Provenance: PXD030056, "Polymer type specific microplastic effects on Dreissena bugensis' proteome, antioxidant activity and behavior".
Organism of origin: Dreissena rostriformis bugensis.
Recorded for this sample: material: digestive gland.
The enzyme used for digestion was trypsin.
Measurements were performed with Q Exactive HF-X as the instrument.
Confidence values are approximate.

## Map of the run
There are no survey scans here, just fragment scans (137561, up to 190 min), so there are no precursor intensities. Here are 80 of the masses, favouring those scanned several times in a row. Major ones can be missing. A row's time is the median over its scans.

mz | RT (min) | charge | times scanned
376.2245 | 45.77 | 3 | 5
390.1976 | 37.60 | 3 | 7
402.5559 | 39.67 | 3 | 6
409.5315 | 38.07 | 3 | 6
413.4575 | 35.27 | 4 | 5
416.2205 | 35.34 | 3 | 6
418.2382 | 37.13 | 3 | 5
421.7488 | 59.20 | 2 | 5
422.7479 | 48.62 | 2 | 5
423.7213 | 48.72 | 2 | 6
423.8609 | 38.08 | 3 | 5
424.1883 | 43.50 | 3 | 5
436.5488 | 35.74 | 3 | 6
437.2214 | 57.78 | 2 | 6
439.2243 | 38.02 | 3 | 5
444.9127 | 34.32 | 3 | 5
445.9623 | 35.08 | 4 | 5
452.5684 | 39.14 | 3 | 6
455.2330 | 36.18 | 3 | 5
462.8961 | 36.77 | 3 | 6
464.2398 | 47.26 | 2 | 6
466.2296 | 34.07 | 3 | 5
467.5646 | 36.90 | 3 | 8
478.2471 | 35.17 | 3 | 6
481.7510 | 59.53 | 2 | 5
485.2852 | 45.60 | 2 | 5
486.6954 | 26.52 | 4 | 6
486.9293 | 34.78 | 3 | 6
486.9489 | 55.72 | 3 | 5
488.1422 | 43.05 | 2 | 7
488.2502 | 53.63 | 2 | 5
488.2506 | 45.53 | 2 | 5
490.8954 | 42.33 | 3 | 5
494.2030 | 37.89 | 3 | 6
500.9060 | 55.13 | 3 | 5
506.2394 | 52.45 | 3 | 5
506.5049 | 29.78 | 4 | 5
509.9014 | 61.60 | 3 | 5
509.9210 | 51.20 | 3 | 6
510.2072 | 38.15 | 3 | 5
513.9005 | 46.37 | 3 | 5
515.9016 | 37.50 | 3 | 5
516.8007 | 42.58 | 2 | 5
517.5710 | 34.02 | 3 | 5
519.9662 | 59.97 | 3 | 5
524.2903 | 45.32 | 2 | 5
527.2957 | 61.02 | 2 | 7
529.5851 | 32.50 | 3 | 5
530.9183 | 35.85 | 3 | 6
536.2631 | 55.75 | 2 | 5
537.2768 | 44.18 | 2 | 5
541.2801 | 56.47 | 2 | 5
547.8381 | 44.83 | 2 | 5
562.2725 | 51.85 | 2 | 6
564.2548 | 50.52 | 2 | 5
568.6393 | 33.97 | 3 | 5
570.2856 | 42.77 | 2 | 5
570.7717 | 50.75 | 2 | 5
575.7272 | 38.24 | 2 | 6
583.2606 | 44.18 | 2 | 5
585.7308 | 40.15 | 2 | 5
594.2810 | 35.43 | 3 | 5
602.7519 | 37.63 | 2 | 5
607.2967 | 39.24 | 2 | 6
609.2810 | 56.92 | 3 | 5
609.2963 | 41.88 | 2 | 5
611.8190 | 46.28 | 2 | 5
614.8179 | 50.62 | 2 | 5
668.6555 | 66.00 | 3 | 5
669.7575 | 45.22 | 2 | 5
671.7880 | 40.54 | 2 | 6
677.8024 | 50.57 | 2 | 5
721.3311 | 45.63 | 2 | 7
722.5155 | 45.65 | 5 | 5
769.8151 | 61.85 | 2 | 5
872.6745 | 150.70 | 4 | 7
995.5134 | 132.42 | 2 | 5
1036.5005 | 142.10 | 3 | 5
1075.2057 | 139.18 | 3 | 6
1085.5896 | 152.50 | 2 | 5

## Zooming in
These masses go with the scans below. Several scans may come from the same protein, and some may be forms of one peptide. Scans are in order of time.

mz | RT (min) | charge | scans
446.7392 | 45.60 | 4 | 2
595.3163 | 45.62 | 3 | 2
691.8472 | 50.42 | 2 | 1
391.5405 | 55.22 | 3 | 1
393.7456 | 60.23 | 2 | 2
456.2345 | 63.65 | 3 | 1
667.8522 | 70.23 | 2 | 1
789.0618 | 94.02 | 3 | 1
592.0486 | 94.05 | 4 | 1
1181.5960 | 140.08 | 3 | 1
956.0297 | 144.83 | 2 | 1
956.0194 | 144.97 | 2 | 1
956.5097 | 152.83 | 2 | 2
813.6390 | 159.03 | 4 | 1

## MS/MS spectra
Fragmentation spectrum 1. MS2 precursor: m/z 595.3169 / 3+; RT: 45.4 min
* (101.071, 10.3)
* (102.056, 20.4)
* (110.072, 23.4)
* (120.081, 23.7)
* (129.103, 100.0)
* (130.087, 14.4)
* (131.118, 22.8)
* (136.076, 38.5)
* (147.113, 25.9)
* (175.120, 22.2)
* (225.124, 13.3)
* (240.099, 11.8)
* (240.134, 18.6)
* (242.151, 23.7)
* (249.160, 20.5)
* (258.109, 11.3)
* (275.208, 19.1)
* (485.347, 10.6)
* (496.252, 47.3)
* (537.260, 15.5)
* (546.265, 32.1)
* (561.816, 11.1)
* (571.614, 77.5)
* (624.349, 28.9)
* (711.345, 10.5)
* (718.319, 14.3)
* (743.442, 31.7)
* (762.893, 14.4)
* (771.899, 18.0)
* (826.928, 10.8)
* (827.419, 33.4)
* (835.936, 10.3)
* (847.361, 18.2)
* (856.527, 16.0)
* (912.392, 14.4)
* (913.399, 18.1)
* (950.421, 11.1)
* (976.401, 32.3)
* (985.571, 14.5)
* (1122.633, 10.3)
Assignment: IQQQ[Deamidated]YHEIGGGSPIKK
Posterior probability: 55%
Next best: IQQ[Deamidated]QYHEIGGGSPIKK, 45%
The peaks do not settle the modification site.
Source protein: Ferrochelatase (DPMN_119944, A0A9D4GML0, Dreissena polymorpha)
Peak annotations for the leading candidate: 147.113 -> y1, 275.208 -> y2, 485.347 -> y4, 743.442 -> y8, 856.527 -> y9, 985.571 -> y10, 1122.633 -> y11, 561.816 -> y11++, 771.899 -> y14++, 835.936 -> y15++, 242.151 -> b2, 129.103 -> y1-H2O, 130.087 -> y1-NH3, 762.893 -> y14-H2O++, 826.928 -> y15-H2O++, 827.419 -> y15-NH3++, 225.124 -> b2-NH3, 101.071 -> imm. Q, 102.056 -> imm. E, 110.072 -> imm. H, 136.076 -> imm. Y

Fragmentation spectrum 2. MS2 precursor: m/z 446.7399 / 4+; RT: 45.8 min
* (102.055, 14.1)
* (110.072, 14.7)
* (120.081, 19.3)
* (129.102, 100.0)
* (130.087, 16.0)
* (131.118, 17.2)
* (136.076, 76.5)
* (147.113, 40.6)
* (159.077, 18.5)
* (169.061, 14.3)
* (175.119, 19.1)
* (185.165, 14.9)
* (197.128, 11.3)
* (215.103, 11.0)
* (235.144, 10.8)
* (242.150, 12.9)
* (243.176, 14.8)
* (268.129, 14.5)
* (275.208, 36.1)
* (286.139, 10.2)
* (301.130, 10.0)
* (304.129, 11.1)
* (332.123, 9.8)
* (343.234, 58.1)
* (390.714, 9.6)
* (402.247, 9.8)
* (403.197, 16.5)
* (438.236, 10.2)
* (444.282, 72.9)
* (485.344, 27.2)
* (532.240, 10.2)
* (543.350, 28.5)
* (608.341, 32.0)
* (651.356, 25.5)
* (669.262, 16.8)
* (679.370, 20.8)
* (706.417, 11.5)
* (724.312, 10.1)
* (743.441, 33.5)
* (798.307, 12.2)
Assignment: IQQQ[Deamidated]YHEIGGGSPIKK
Posterior probability: 30%
Next best: IQQ[Deamidated]QYHEIGGGSPIKK, 25%; IQQQYHEIGGGSPIKK with an M+1 precursor, 20%; anything else, 25%
A deamidated peptide is hard to tell from a heavier isotope of the unmodified one.
Source protein: Ferrochelatase (DPMN_119944, A0A9D4GML0, Dreissena polymorpha), if the peptide is right
Peak annotations for the leading candidate: 147.113 -> y1, 275.208 -> y2, 485.344 -> y4, 243.176 -> y4++, 743.441 -> y8, 242.150 -> b2, 129.102 -> y1-H2O, 130.087 -> y1-NH3, 102.055 -> imm. E, 110.072 -> imm. H, 136.076 -> imm. Y

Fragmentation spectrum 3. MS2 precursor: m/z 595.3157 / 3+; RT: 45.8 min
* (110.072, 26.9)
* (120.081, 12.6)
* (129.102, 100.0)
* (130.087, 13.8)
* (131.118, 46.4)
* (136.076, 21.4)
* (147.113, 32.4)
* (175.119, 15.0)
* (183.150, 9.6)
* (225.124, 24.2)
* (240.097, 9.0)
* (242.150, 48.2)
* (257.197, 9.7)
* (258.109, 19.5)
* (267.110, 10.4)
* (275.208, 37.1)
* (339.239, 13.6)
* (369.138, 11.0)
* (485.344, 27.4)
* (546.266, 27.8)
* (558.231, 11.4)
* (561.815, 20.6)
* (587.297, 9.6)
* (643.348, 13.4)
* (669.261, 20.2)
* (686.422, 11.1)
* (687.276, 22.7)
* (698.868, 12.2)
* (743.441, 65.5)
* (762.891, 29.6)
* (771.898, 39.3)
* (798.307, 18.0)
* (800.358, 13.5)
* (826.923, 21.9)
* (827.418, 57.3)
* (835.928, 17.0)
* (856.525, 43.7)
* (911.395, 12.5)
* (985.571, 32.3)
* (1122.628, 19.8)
Assignment: IQQ[Deamidated]QYHEIGGGSPIKK
Posterior probability: 55%
Next best: IQQQ[Deamidated]YHEIGGGSPIKK, 45%
The peaks do not settle the modification site.
Source protein: Ferrochelatase (DPMN_119944, A0A9D4GML0, Dreissena polymorpha)
Peak annotations for the leading candidate: 147.113 -> y1, 275.208 -> y2, 485.344 -> y4, 686.422 -> y7, 743.441 -> y8, 856.525 -> y9, 985.571 -> y10, 1122.628 -> y11, 561.815 -> y11++, 643.348 -> y12++, 771.898 -> y14++, 835.928 -> y15++, 242.150 -> b2, 129.102 -> y1-H2O, 130.087 -> y1-NH3, 257.197 -> y2-H2O, 698.868 -> y13-NH3++, 762.891 -> y14-H2O++, 826.923 -> y15-H2O++, 827.418 -> y15-NH3++, 225.124 -> b2-NH3, 911.395 -> b7-NH3, 258.109 -> int(QQ[Deamidated]), 267.110 -> int(HE), 339.239 -> int(PIK), 558.231 -> int(Q[Deamidated]QYH), 110.072 -> imm. H, 136.076 -> imm. Y

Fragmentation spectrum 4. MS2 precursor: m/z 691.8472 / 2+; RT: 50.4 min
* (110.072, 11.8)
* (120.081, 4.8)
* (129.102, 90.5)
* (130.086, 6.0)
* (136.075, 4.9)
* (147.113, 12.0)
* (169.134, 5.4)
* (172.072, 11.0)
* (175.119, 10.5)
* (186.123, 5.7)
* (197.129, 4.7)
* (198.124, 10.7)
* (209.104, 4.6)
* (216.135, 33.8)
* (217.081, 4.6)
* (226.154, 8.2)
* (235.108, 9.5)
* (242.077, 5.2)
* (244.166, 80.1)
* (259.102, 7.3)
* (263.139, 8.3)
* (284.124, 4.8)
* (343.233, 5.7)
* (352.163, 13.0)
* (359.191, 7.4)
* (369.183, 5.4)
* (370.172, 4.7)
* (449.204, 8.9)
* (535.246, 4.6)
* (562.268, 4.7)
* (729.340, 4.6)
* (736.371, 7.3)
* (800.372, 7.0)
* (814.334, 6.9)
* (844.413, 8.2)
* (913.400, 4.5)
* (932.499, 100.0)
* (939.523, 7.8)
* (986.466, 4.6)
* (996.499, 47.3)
Assignment: GNSKPVAFM[Oxidation]PYR
Posterior probability: 99%
Source protein: Oligosaccharyltransferase complex subunit (DPMN_148156, A0A9D4F919, Dreissena polymorpha)
Peak annotations: 175.119 -> y1, 729.340 -> y5, 800.372 -> y6, 996.499 -> y8, 172.072 -> b2, 259.102 -> b3, 932.499 -> y8-CH4SO, 242.077 -> b3-NH3, 369.183 -> b4-H2O, 370.172 -> b4-NH3, 120.081 -> imm. F, 136.075 -> imm. Y

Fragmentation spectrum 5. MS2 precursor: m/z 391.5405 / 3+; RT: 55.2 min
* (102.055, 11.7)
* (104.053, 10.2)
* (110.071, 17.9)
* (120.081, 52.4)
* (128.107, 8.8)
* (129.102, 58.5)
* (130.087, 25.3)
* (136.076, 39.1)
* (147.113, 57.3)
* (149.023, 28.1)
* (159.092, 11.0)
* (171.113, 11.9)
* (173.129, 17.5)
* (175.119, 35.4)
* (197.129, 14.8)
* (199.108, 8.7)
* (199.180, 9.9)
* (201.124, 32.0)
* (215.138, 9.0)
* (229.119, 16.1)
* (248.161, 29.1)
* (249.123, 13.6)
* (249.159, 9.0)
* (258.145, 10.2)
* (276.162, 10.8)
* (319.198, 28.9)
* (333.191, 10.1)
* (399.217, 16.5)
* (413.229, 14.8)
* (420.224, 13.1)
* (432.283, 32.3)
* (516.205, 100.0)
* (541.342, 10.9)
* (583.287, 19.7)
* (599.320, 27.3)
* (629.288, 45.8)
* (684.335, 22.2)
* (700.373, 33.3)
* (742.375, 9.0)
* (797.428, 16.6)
Assignment: VEFPTSVHTR
Posterior probability: 99%
Source protein: Glycoside hydrolase family 38 central domain-containing protein (DPMN_043455, A0A9D4D2Q8, Dreissena polymorpha)
Peak annotations: 175.119 -> y1, 276.162 -> y2, 413.229 -> y3, 599.320 -> y5, 700.373 -> y6, 797.428 -> y7, 399.217 -> y7++, 229.119 -> b2, 742.375 -> b7-H2O, 201.124 -> a2, 102.055 -> imm. E, 110.071 -> imm. H, 120.081 -> imm. F
Likely co-fragmented peptide: ERDDIILATK/3 at m/z 391.89, with 147.113 -> y1, 248.161 -> y2, 319.198 -> y3, 432.283 -> y4, 516.205 -> b4, 629.288 -> b5

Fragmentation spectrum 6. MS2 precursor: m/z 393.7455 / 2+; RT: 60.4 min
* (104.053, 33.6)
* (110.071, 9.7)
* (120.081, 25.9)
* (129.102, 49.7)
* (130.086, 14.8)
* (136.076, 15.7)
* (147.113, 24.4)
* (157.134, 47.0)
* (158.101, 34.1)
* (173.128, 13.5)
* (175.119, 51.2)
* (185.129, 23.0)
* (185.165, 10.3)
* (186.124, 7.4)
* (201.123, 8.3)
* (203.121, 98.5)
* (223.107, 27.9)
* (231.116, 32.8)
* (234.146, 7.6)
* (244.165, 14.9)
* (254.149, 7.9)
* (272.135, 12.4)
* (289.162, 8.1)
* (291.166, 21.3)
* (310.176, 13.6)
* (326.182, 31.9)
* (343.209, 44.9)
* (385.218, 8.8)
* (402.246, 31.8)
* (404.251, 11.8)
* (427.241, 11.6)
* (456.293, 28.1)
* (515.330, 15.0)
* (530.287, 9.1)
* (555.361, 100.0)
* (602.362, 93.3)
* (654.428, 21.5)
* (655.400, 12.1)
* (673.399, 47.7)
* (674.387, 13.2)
Assignment: LASLLNR
Posterior probability: 98%
Source protein: Uncharacterized protein (DPMN_133600, A0A9D4FVN4, Dreissena polymorpha)
Peak annotations: 175.119 -> y1, 289.162 -> y2, 402.246 -> y3, 515.330 -> y4, 602.362 -> y5, 673.399 -> y6, 185.129 -> b2, 272.135 -> y2-NH3, 385.218 -> y3-NH3, 254.149 -> b3-H2O, 157.134 -> a2, 244.165 -> a3

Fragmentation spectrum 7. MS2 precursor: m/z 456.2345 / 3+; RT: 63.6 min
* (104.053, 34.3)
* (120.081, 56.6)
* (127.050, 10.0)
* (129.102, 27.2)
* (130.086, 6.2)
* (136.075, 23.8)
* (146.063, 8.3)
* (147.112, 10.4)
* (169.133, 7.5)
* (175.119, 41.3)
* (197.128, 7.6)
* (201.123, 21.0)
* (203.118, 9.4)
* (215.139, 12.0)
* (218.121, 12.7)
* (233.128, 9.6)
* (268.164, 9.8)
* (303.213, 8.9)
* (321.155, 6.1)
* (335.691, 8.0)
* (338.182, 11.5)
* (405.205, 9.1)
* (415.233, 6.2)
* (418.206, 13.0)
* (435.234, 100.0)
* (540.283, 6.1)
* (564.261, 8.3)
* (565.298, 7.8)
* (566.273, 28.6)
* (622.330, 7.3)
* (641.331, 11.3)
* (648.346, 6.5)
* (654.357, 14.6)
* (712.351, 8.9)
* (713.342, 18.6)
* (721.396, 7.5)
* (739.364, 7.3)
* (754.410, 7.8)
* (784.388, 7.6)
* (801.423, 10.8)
Assignment: GNSKPVAFMPYR
Posterior probability: 99%
Source protein: Oligosaccharyltransferase complex subunit (DPMN_148156, A0A9D4F919, Dreissena polymorpha)
Peak annotations: 175.119 -> y1, 338.182 -> y2, 435.234 -> y3, 218.121 -> y3++, 566.273 -> y4, 713.342 -> y5, 654.357 -> b7, 801.423 -> b8, 321.155 -> y2-NH3, 418.206 -> y3-NH3, 169.133 -> int(PV-CO), 197.128 -> int(PV), 268.164 -> int(PVA), 415.233 -> int(PVAF), 104.053 -> imm. M, 120.081 -> imm. F, 136.075 -> imm. Y

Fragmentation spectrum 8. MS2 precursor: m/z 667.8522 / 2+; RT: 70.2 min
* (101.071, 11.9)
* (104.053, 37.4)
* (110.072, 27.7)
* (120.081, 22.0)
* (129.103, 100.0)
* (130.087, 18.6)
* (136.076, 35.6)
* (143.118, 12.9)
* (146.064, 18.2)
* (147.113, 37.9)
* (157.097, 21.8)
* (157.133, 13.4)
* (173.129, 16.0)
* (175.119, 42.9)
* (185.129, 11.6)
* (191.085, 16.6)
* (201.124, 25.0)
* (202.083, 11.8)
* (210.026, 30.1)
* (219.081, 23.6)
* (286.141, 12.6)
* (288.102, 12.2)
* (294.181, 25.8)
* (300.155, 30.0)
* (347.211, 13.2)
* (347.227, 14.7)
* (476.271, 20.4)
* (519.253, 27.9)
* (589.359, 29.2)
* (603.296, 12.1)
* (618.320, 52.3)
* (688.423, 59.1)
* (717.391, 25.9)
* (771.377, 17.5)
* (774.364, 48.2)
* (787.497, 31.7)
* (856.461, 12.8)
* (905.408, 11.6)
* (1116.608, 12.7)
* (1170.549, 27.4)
Assignment: MSSNQVVLETVK
Posterior probability: 99%
Source protein: Glycoside hydrolase family 38 central domain-containing protein (DPMN_043455, A0A9D4D2Q8, Dreissena polymorpha)
Peak annotations: 147.113 -> y1, 347.227 -> y3, 476.271 -> y4, 589.359 -> y5, 688.423 -> y6, 787.497 -> y7, 1116.608 -> y10, 219.081 -> b2, 129.103 -> y1-H2O, 130.087 -> y1-NH3, 288.102 -> b3-H2O, 191.085 -> a2, 101.071 -> imm. Q, 104.053 -> imm. M

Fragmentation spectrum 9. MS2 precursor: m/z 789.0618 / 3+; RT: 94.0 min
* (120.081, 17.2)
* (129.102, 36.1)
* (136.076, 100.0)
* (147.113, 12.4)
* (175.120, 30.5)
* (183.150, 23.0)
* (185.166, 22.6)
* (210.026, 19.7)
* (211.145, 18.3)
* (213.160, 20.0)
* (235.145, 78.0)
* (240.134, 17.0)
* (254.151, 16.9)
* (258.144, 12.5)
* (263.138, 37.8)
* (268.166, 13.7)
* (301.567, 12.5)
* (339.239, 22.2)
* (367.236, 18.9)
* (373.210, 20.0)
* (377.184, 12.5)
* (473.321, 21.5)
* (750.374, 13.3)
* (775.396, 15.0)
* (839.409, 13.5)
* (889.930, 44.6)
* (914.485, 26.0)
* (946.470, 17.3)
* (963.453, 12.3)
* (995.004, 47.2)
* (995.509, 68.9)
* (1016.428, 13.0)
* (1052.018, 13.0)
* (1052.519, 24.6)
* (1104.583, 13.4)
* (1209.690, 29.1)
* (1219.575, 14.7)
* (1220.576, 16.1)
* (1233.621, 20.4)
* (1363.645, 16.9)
Assignment: unidentified

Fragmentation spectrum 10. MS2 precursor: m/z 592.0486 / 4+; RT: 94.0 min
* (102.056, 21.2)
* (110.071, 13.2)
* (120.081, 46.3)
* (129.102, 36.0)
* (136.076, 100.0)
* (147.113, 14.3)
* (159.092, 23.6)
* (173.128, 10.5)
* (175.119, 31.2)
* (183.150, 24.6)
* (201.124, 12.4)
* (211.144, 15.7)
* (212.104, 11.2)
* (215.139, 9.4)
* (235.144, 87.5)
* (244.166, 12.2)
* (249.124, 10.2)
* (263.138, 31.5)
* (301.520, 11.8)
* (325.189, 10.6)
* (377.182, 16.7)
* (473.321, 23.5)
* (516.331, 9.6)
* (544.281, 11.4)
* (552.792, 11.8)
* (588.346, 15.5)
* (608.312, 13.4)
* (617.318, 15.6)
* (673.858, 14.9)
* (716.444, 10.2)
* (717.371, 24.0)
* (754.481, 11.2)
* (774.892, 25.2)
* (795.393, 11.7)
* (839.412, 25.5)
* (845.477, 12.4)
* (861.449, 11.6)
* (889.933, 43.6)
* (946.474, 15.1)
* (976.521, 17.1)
Assignment: YVNPLTEDALEQM[Oxidation]EKDGVK[Methyl]R
Posterior probability: 65%
Next best: YVNPLTEDALEQM[Oxidation]EKD[Methyl]GVKR, 10%; YVNP[Oxidation]LTEDALEQMEKDGVK[Methyl]R, 5%; anything else, 20%
The peaks do not settle the modification site.
Source protein: Ferrochelatase (DPMN_119944, A0A9D4GML0, Dreissena polymorpha)
Peak annotations for the leading candidate: 175.119 -> y1, 473.321 -> y4, 588.346 -> y5, 716.444 -> y6, 845.477 -> y7, 717.371 -> y12++, 774.892 -> y13++, 839.412 -> y14++, 889.933 -> y15++, 946.474 -> y16++, 263.138 -> b2, 377.182 -> b3, 235.144 -> a2, 183.150 -> int(PL-CO), 211.144 -> int(PL), 212.104 -> int(NP), 215.139 -> int(LT), 325.189 -> int(NPL), 102.056 -> imm. E, 136.076 -> imm. Y

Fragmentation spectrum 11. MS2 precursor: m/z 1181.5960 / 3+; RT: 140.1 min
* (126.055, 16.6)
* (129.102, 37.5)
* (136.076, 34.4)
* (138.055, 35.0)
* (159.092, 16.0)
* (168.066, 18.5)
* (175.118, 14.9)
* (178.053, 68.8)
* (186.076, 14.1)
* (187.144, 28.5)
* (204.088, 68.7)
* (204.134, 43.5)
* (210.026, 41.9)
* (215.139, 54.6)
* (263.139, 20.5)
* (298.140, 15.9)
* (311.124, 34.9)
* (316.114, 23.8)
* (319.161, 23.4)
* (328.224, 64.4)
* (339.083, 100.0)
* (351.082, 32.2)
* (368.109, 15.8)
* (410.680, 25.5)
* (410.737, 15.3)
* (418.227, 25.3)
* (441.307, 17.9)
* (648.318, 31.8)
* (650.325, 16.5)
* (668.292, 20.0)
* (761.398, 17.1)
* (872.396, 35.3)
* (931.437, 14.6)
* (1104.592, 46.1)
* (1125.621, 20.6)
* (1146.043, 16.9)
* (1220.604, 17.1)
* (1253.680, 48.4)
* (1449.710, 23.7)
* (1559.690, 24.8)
Assignment: no reliable match

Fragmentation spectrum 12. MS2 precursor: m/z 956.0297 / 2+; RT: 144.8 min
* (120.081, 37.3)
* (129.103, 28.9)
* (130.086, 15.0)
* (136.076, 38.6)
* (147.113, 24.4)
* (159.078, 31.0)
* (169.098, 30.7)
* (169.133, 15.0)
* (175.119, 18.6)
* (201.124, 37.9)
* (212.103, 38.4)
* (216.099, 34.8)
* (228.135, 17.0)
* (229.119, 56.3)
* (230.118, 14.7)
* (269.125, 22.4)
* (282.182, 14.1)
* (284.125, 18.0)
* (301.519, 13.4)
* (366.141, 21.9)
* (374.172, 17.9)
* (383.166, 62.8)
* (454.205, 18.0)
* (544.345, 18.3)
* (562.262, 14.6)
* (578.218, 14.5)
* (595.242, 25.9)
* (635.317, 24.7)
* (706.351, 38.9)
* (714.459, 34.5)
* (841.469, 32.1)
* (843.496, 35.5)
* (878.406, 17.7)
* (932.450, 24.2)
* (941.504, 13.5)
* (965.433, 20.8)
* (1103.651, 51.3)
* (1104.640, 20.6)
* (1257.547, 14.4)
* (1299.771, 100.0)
Assignment: SAAPNGNPVFIEGLANLVK
Posterior probability: 90%
Source protein: Ferrochelatase (DPMN_119944, A0A9D4GML0, Dreissena polymorpha)
Peak annotations: 147.113 -> y1, 544.345 -> y5, 714.459 -> y7, 843.496 -> y8, 1103.651 -> y10, 1299.771 -> y12, 841.469 -> y16++, 159.078 -> b2, 129.103 -> y1-H2O, 130.086 -> y1-NH3, 212.103 -> b3-H2O, 595.242 -> b7-NH3, 269.125 -> int(PNG), 383.166 -> int(PNGN), 120.081 -> imm. F

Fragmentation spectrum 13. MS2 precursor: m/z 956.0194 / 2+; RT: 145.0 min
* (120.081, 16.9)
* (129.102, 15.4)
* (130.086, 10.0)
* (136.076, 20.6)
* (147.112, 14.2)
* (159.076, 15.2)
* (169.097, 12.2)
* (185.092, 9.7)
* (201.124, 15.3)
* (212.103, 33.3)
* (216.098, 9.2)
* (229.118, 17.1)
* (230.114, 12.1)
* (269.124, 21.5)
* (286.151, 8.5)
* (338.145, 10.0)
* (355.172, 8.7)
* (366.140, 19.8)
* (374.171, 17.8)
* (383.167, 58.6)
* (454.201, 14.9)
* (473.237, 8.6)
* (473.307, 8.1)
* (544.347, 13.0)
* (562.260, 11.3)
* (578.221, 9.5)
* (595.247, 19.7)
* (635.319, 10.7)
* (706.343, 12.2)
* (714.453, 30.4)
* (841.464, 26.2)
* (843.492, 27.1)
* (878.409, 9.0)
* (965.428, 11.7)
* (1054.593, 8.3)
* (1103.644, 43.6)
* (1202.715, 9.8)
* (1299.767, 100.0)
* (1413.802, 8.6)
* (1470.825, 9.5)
Same precursor as scan 12 and at about the same time. Shared peaks include that scan's b2, y1, y5, y7, y8, y10, y12 and y16++.
Assignment: SAAPNGNPVFIEGLANLVK
Posterior probability: 99%
Source protein: Ferrochelatase (DPMN_119944, A0A9D4GML0, Dreissena polymorpha)
Peak annotations: 147.112 -> y1, 473.307 -> y4, 544.347 -> y5, 714.453 -> y7, 843.492 -> y8, 1103.644 -> y10, 1202.715 -> y11, 1299.767 -> y12, 1413.802 -> y13, 1470.825 -> y14, 841.464 -> y16++, 159.076 -> b2, 230.114 -> b3, 129.102 -> y1-H2O, 130.086 -> y1-NH3, 212.103 -> b3-H2O, 595.247 -> b7-NH3, 169.097 -> int(AP), 269.124 -> int(PNG), 383.167 -> int(PNGN), 120.081 -> imm. F

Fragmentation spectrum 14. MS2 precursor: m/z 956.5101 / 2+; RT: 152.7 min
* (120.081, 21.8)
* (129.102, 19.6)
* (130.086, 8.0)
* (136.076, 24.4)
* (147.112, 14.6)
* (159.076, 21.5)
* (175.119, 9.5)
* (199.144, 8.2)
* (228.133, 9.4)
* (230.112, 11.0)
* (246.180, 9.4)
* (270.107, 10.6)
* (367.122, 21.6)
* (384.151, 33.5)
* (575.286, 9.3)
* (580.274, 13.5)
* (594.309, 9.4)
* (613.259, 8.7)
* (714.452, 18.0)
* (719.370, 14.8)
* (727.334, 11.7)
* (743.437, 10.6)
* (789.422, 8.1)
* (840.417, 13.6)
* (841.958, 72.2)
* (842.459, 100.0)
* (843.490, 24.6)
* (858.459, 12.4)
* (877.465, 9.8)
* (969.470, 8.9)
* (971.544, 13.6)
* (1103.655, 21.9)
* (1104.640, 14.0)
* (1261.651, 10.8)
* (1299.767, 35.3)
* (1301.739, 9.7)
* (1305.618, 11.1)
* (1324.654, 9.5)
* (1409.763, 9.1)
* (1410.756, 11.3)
Against scan 12, the neutral mass is about 0.96 Da heavier. The peaks in common include scan 12's b2, y1, y7, y8, y10 and y12. Shifted by that mass, divided by the ion's charge: that scan's y16++ to 841.958.
Assignment: SAAPN[Deamidated]GNPVFIEGLANLVK
Posterior probability: 75%
Next best: SAAPNGN[Deamidated]PVFIEGLANLVK, 10%; anything else, 15%
The peaks do not settle the modification site.
Source protein: Ferrochelatase (DPMN_119944, A0A9D4GML0, Dreissena polymorpha)
Peak annotations for the leading candidate: 147.112 -> y1, 246.180 -> y2, 714.452 -> y7, 843.490 -> y8, 1103.655 -> y10, 1299.767 -> y12, 841.958 -> y16++, 877.465 -> y17++, 159.076 -> b2, 230.112 -> b3, 613.259 -> b7, 129.102 -> y1-H2O, 130.086 -> y1-NH3, 270.107 -> int(PN[Deamidated]G), 384.151 -> int(PN[Deamidated]GN), 580.274 -> int(PN[Deamidated]GNPV), 120.081 -> imm. F, 842.459 -> y16++ isotope

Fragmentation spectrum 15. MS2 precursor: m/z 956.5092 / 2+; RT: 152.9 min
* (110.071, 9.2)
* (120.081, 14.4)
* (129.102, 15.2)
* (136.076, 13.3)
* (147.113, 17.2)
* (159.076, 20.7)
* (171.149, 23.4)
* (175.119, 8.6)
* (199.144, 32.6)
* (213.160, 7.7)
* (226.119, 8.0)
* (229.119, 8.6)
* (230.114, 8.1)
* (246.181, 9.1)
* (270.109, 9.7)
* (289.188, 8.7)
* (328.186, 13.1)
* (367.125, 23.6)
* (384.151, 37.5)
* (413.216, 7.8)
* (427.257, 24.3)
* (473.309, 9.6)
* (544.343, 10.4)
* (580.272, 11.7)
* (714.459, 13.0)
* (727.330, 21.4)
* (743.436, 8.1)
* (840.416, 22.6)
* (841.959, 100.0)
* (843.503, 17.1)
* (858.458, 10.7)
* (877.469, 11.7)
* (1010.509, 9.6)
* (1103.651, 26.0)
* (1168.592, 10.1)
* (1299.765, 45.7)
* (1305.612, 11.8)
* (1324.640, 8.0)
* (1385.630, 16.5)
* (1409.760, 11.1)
Against scan 12, the neutral mass is about 0.96 Da heavier. Shared peaks include scan 12's b2, y1, y5, y7, y8, y10 and y12. Shifted by that mass, divided by the ion's charge: scan 12's y16++ to 841.959.
Assignment: SAAPN[Deamidated]GNPVFIEGLANLVK
Posterior probability: 85%
Next best: SAAPNGN[Deamidated]PVFIEGLANLVK, 10%
The peaks do not settle the modification site.
Source protein: Ferrochelatase (DPMN_119944, A0A9D4GML0, Dreissena polymorpha)
Peak annotations for the leading candidate: 147.113 -> y1, 246.181 -> y2, 473.309 -> y4, 544.343 -> y5, 714.459 -> y7, 843.503 -> y8, 1103.651 -> y10, 1299.765 -> y12, 841.959 -> y16++, 877.469 -> y17++, 159.076 -> b2, 230.114 -> b3, 129.102 -> y1-H2O, 213.160 -> int(LV), 270.109 -> int(PN[Deamidated]G), 384.151 -> int(PN[Deamidated]GN), 580.272 -> int(PN[Deamidated]GNPV), 120.081 -> imm. F

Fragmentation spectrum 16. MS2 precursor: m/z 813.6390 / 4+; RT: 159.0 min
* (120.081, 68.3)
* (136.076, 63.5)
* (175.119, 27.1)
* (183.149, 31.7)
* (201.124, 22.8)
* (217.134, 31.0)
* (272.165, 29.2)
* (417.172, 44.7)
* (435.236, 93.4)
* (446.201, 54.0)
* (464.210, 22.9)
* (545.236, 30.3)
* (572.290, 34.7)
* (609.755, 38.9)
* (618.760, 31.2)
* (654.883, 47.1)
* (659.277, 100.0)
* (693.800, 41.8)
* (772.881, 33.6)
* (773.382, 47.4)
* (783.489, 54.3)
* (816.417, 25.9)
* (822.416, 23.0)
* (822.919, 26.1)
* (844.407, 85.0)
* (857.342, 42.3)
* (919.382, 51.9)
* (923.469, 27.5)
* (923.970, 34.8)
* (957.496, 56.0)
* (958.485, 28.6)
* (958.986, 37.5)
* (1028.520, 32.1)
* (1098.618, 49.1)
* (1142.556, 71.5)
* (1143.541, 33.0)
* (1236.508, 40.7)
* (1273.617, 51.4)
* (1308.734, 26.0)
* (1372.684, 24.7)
Assignment: SQDRGDPYTTEVASTVTAVMNALGNTHPYR
Posterior probability: 90%
Source protein: Ferrochelatase (DPMN_119944, A0A9D4GML0, Dreissena polymorpha)
Peak annotations: 175.119 -> y1, 435.236 -> y3, 572.290 -> y4, 844.407 -> y7, 957.496 -> y8, 1028.520 -> y9, 1142.556 -> y10, 1273.617 -> y11, 1372.684 -> y12, 772.881 -> y14++, 822.416 -> y15++, 659.277 -> b6, 919.382 -> b8, 201.124 -> int(TV), 136.076 -> imm. Y, 773.382 -> y14++ isotope, 822.919 -> y15++ isotope

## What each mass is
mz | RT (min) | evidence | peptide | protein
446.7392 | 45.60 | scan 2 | IQQQ[Deamidated]YHEIGGGSPIKK (only a guess) | Ferrochelatase (A0A9D4GML0), if the peptide is right
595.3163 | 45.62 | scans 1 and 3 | IQQQ[Deamidated]YHEIGGGSPIKK (site uncertain) | Ferrochelatase (A0A9D4GML0)
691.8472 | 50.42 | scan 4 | GNSKPVAFM[Oxidation]PYR | Oligosaccharyltransferase complex subunit (A0A9D4F919)
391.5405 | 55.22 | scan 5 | VEFPTSVHTR | Glycoside hydrolase family 38 central domain-containing protein (A0A9D4D2Q8)
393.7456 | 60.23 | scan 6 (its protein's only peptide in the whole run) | LASLLNR | Uncharacterized protein (A0A9D4FVN4) (rests on one peptide)
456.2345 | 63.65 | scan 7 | GNSKPVAFMPYR | Oligosaccharyltransferase complex subunit (A0A9D4F919)
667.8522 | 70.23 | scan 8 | MSSNQVVLETVK | Glycoside hydrolase family 38 central domain-containing protein (A0A9D4D2Q8)
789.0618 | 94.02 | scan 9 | unknown | -
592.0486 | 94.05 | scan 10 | YVNPLTEDALEQM[Oxidation]EKDGVK[Methyl]R (site uncertain) | Ferrochelatase (A0A9D4GML0)
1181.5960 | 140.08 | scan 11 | unknown | -
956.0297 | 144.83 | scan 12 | SAAPNGNPVFIEGLANLVK | Ferrochelatase (A0A9D4GML0)
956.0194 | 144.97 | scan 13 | SAAPNGNPVFIEGLANLVK | Ferrochelatase (A0A9D4GML0)
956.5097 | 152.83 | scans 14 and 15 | SAAPN[Deamidated]GNPVFIEGLANLVK (site uncertain) | Ferrochelatase (A0A9D4GML0)
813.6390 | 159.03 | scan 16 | SQDRGDPYTTEVASTVTAVMNALGNTHPYR | Ferrochelatase (A0A9D4GML0)

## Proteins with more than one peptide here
- Scans 1, 3, 10, 12, 13, 14, 15 and 16: 4 peptides of Ferrochelatase (DPMN_119944, A0A9D4GML0, Dreissena polymorpha). These scans cover residues 97-112, 143-162, 247-276 and 345-363 of its 422 residues. Scan 2 may belong here too.
- Scans 5 and 8: 2 peptides of Glycoside hydrolase family 38 central domain-containing protein (DPMN_043455, A0A9D4D2Q8, Dreissena polymorpha). These scans cover residues 350-359 and 487-498 of its 572 residues.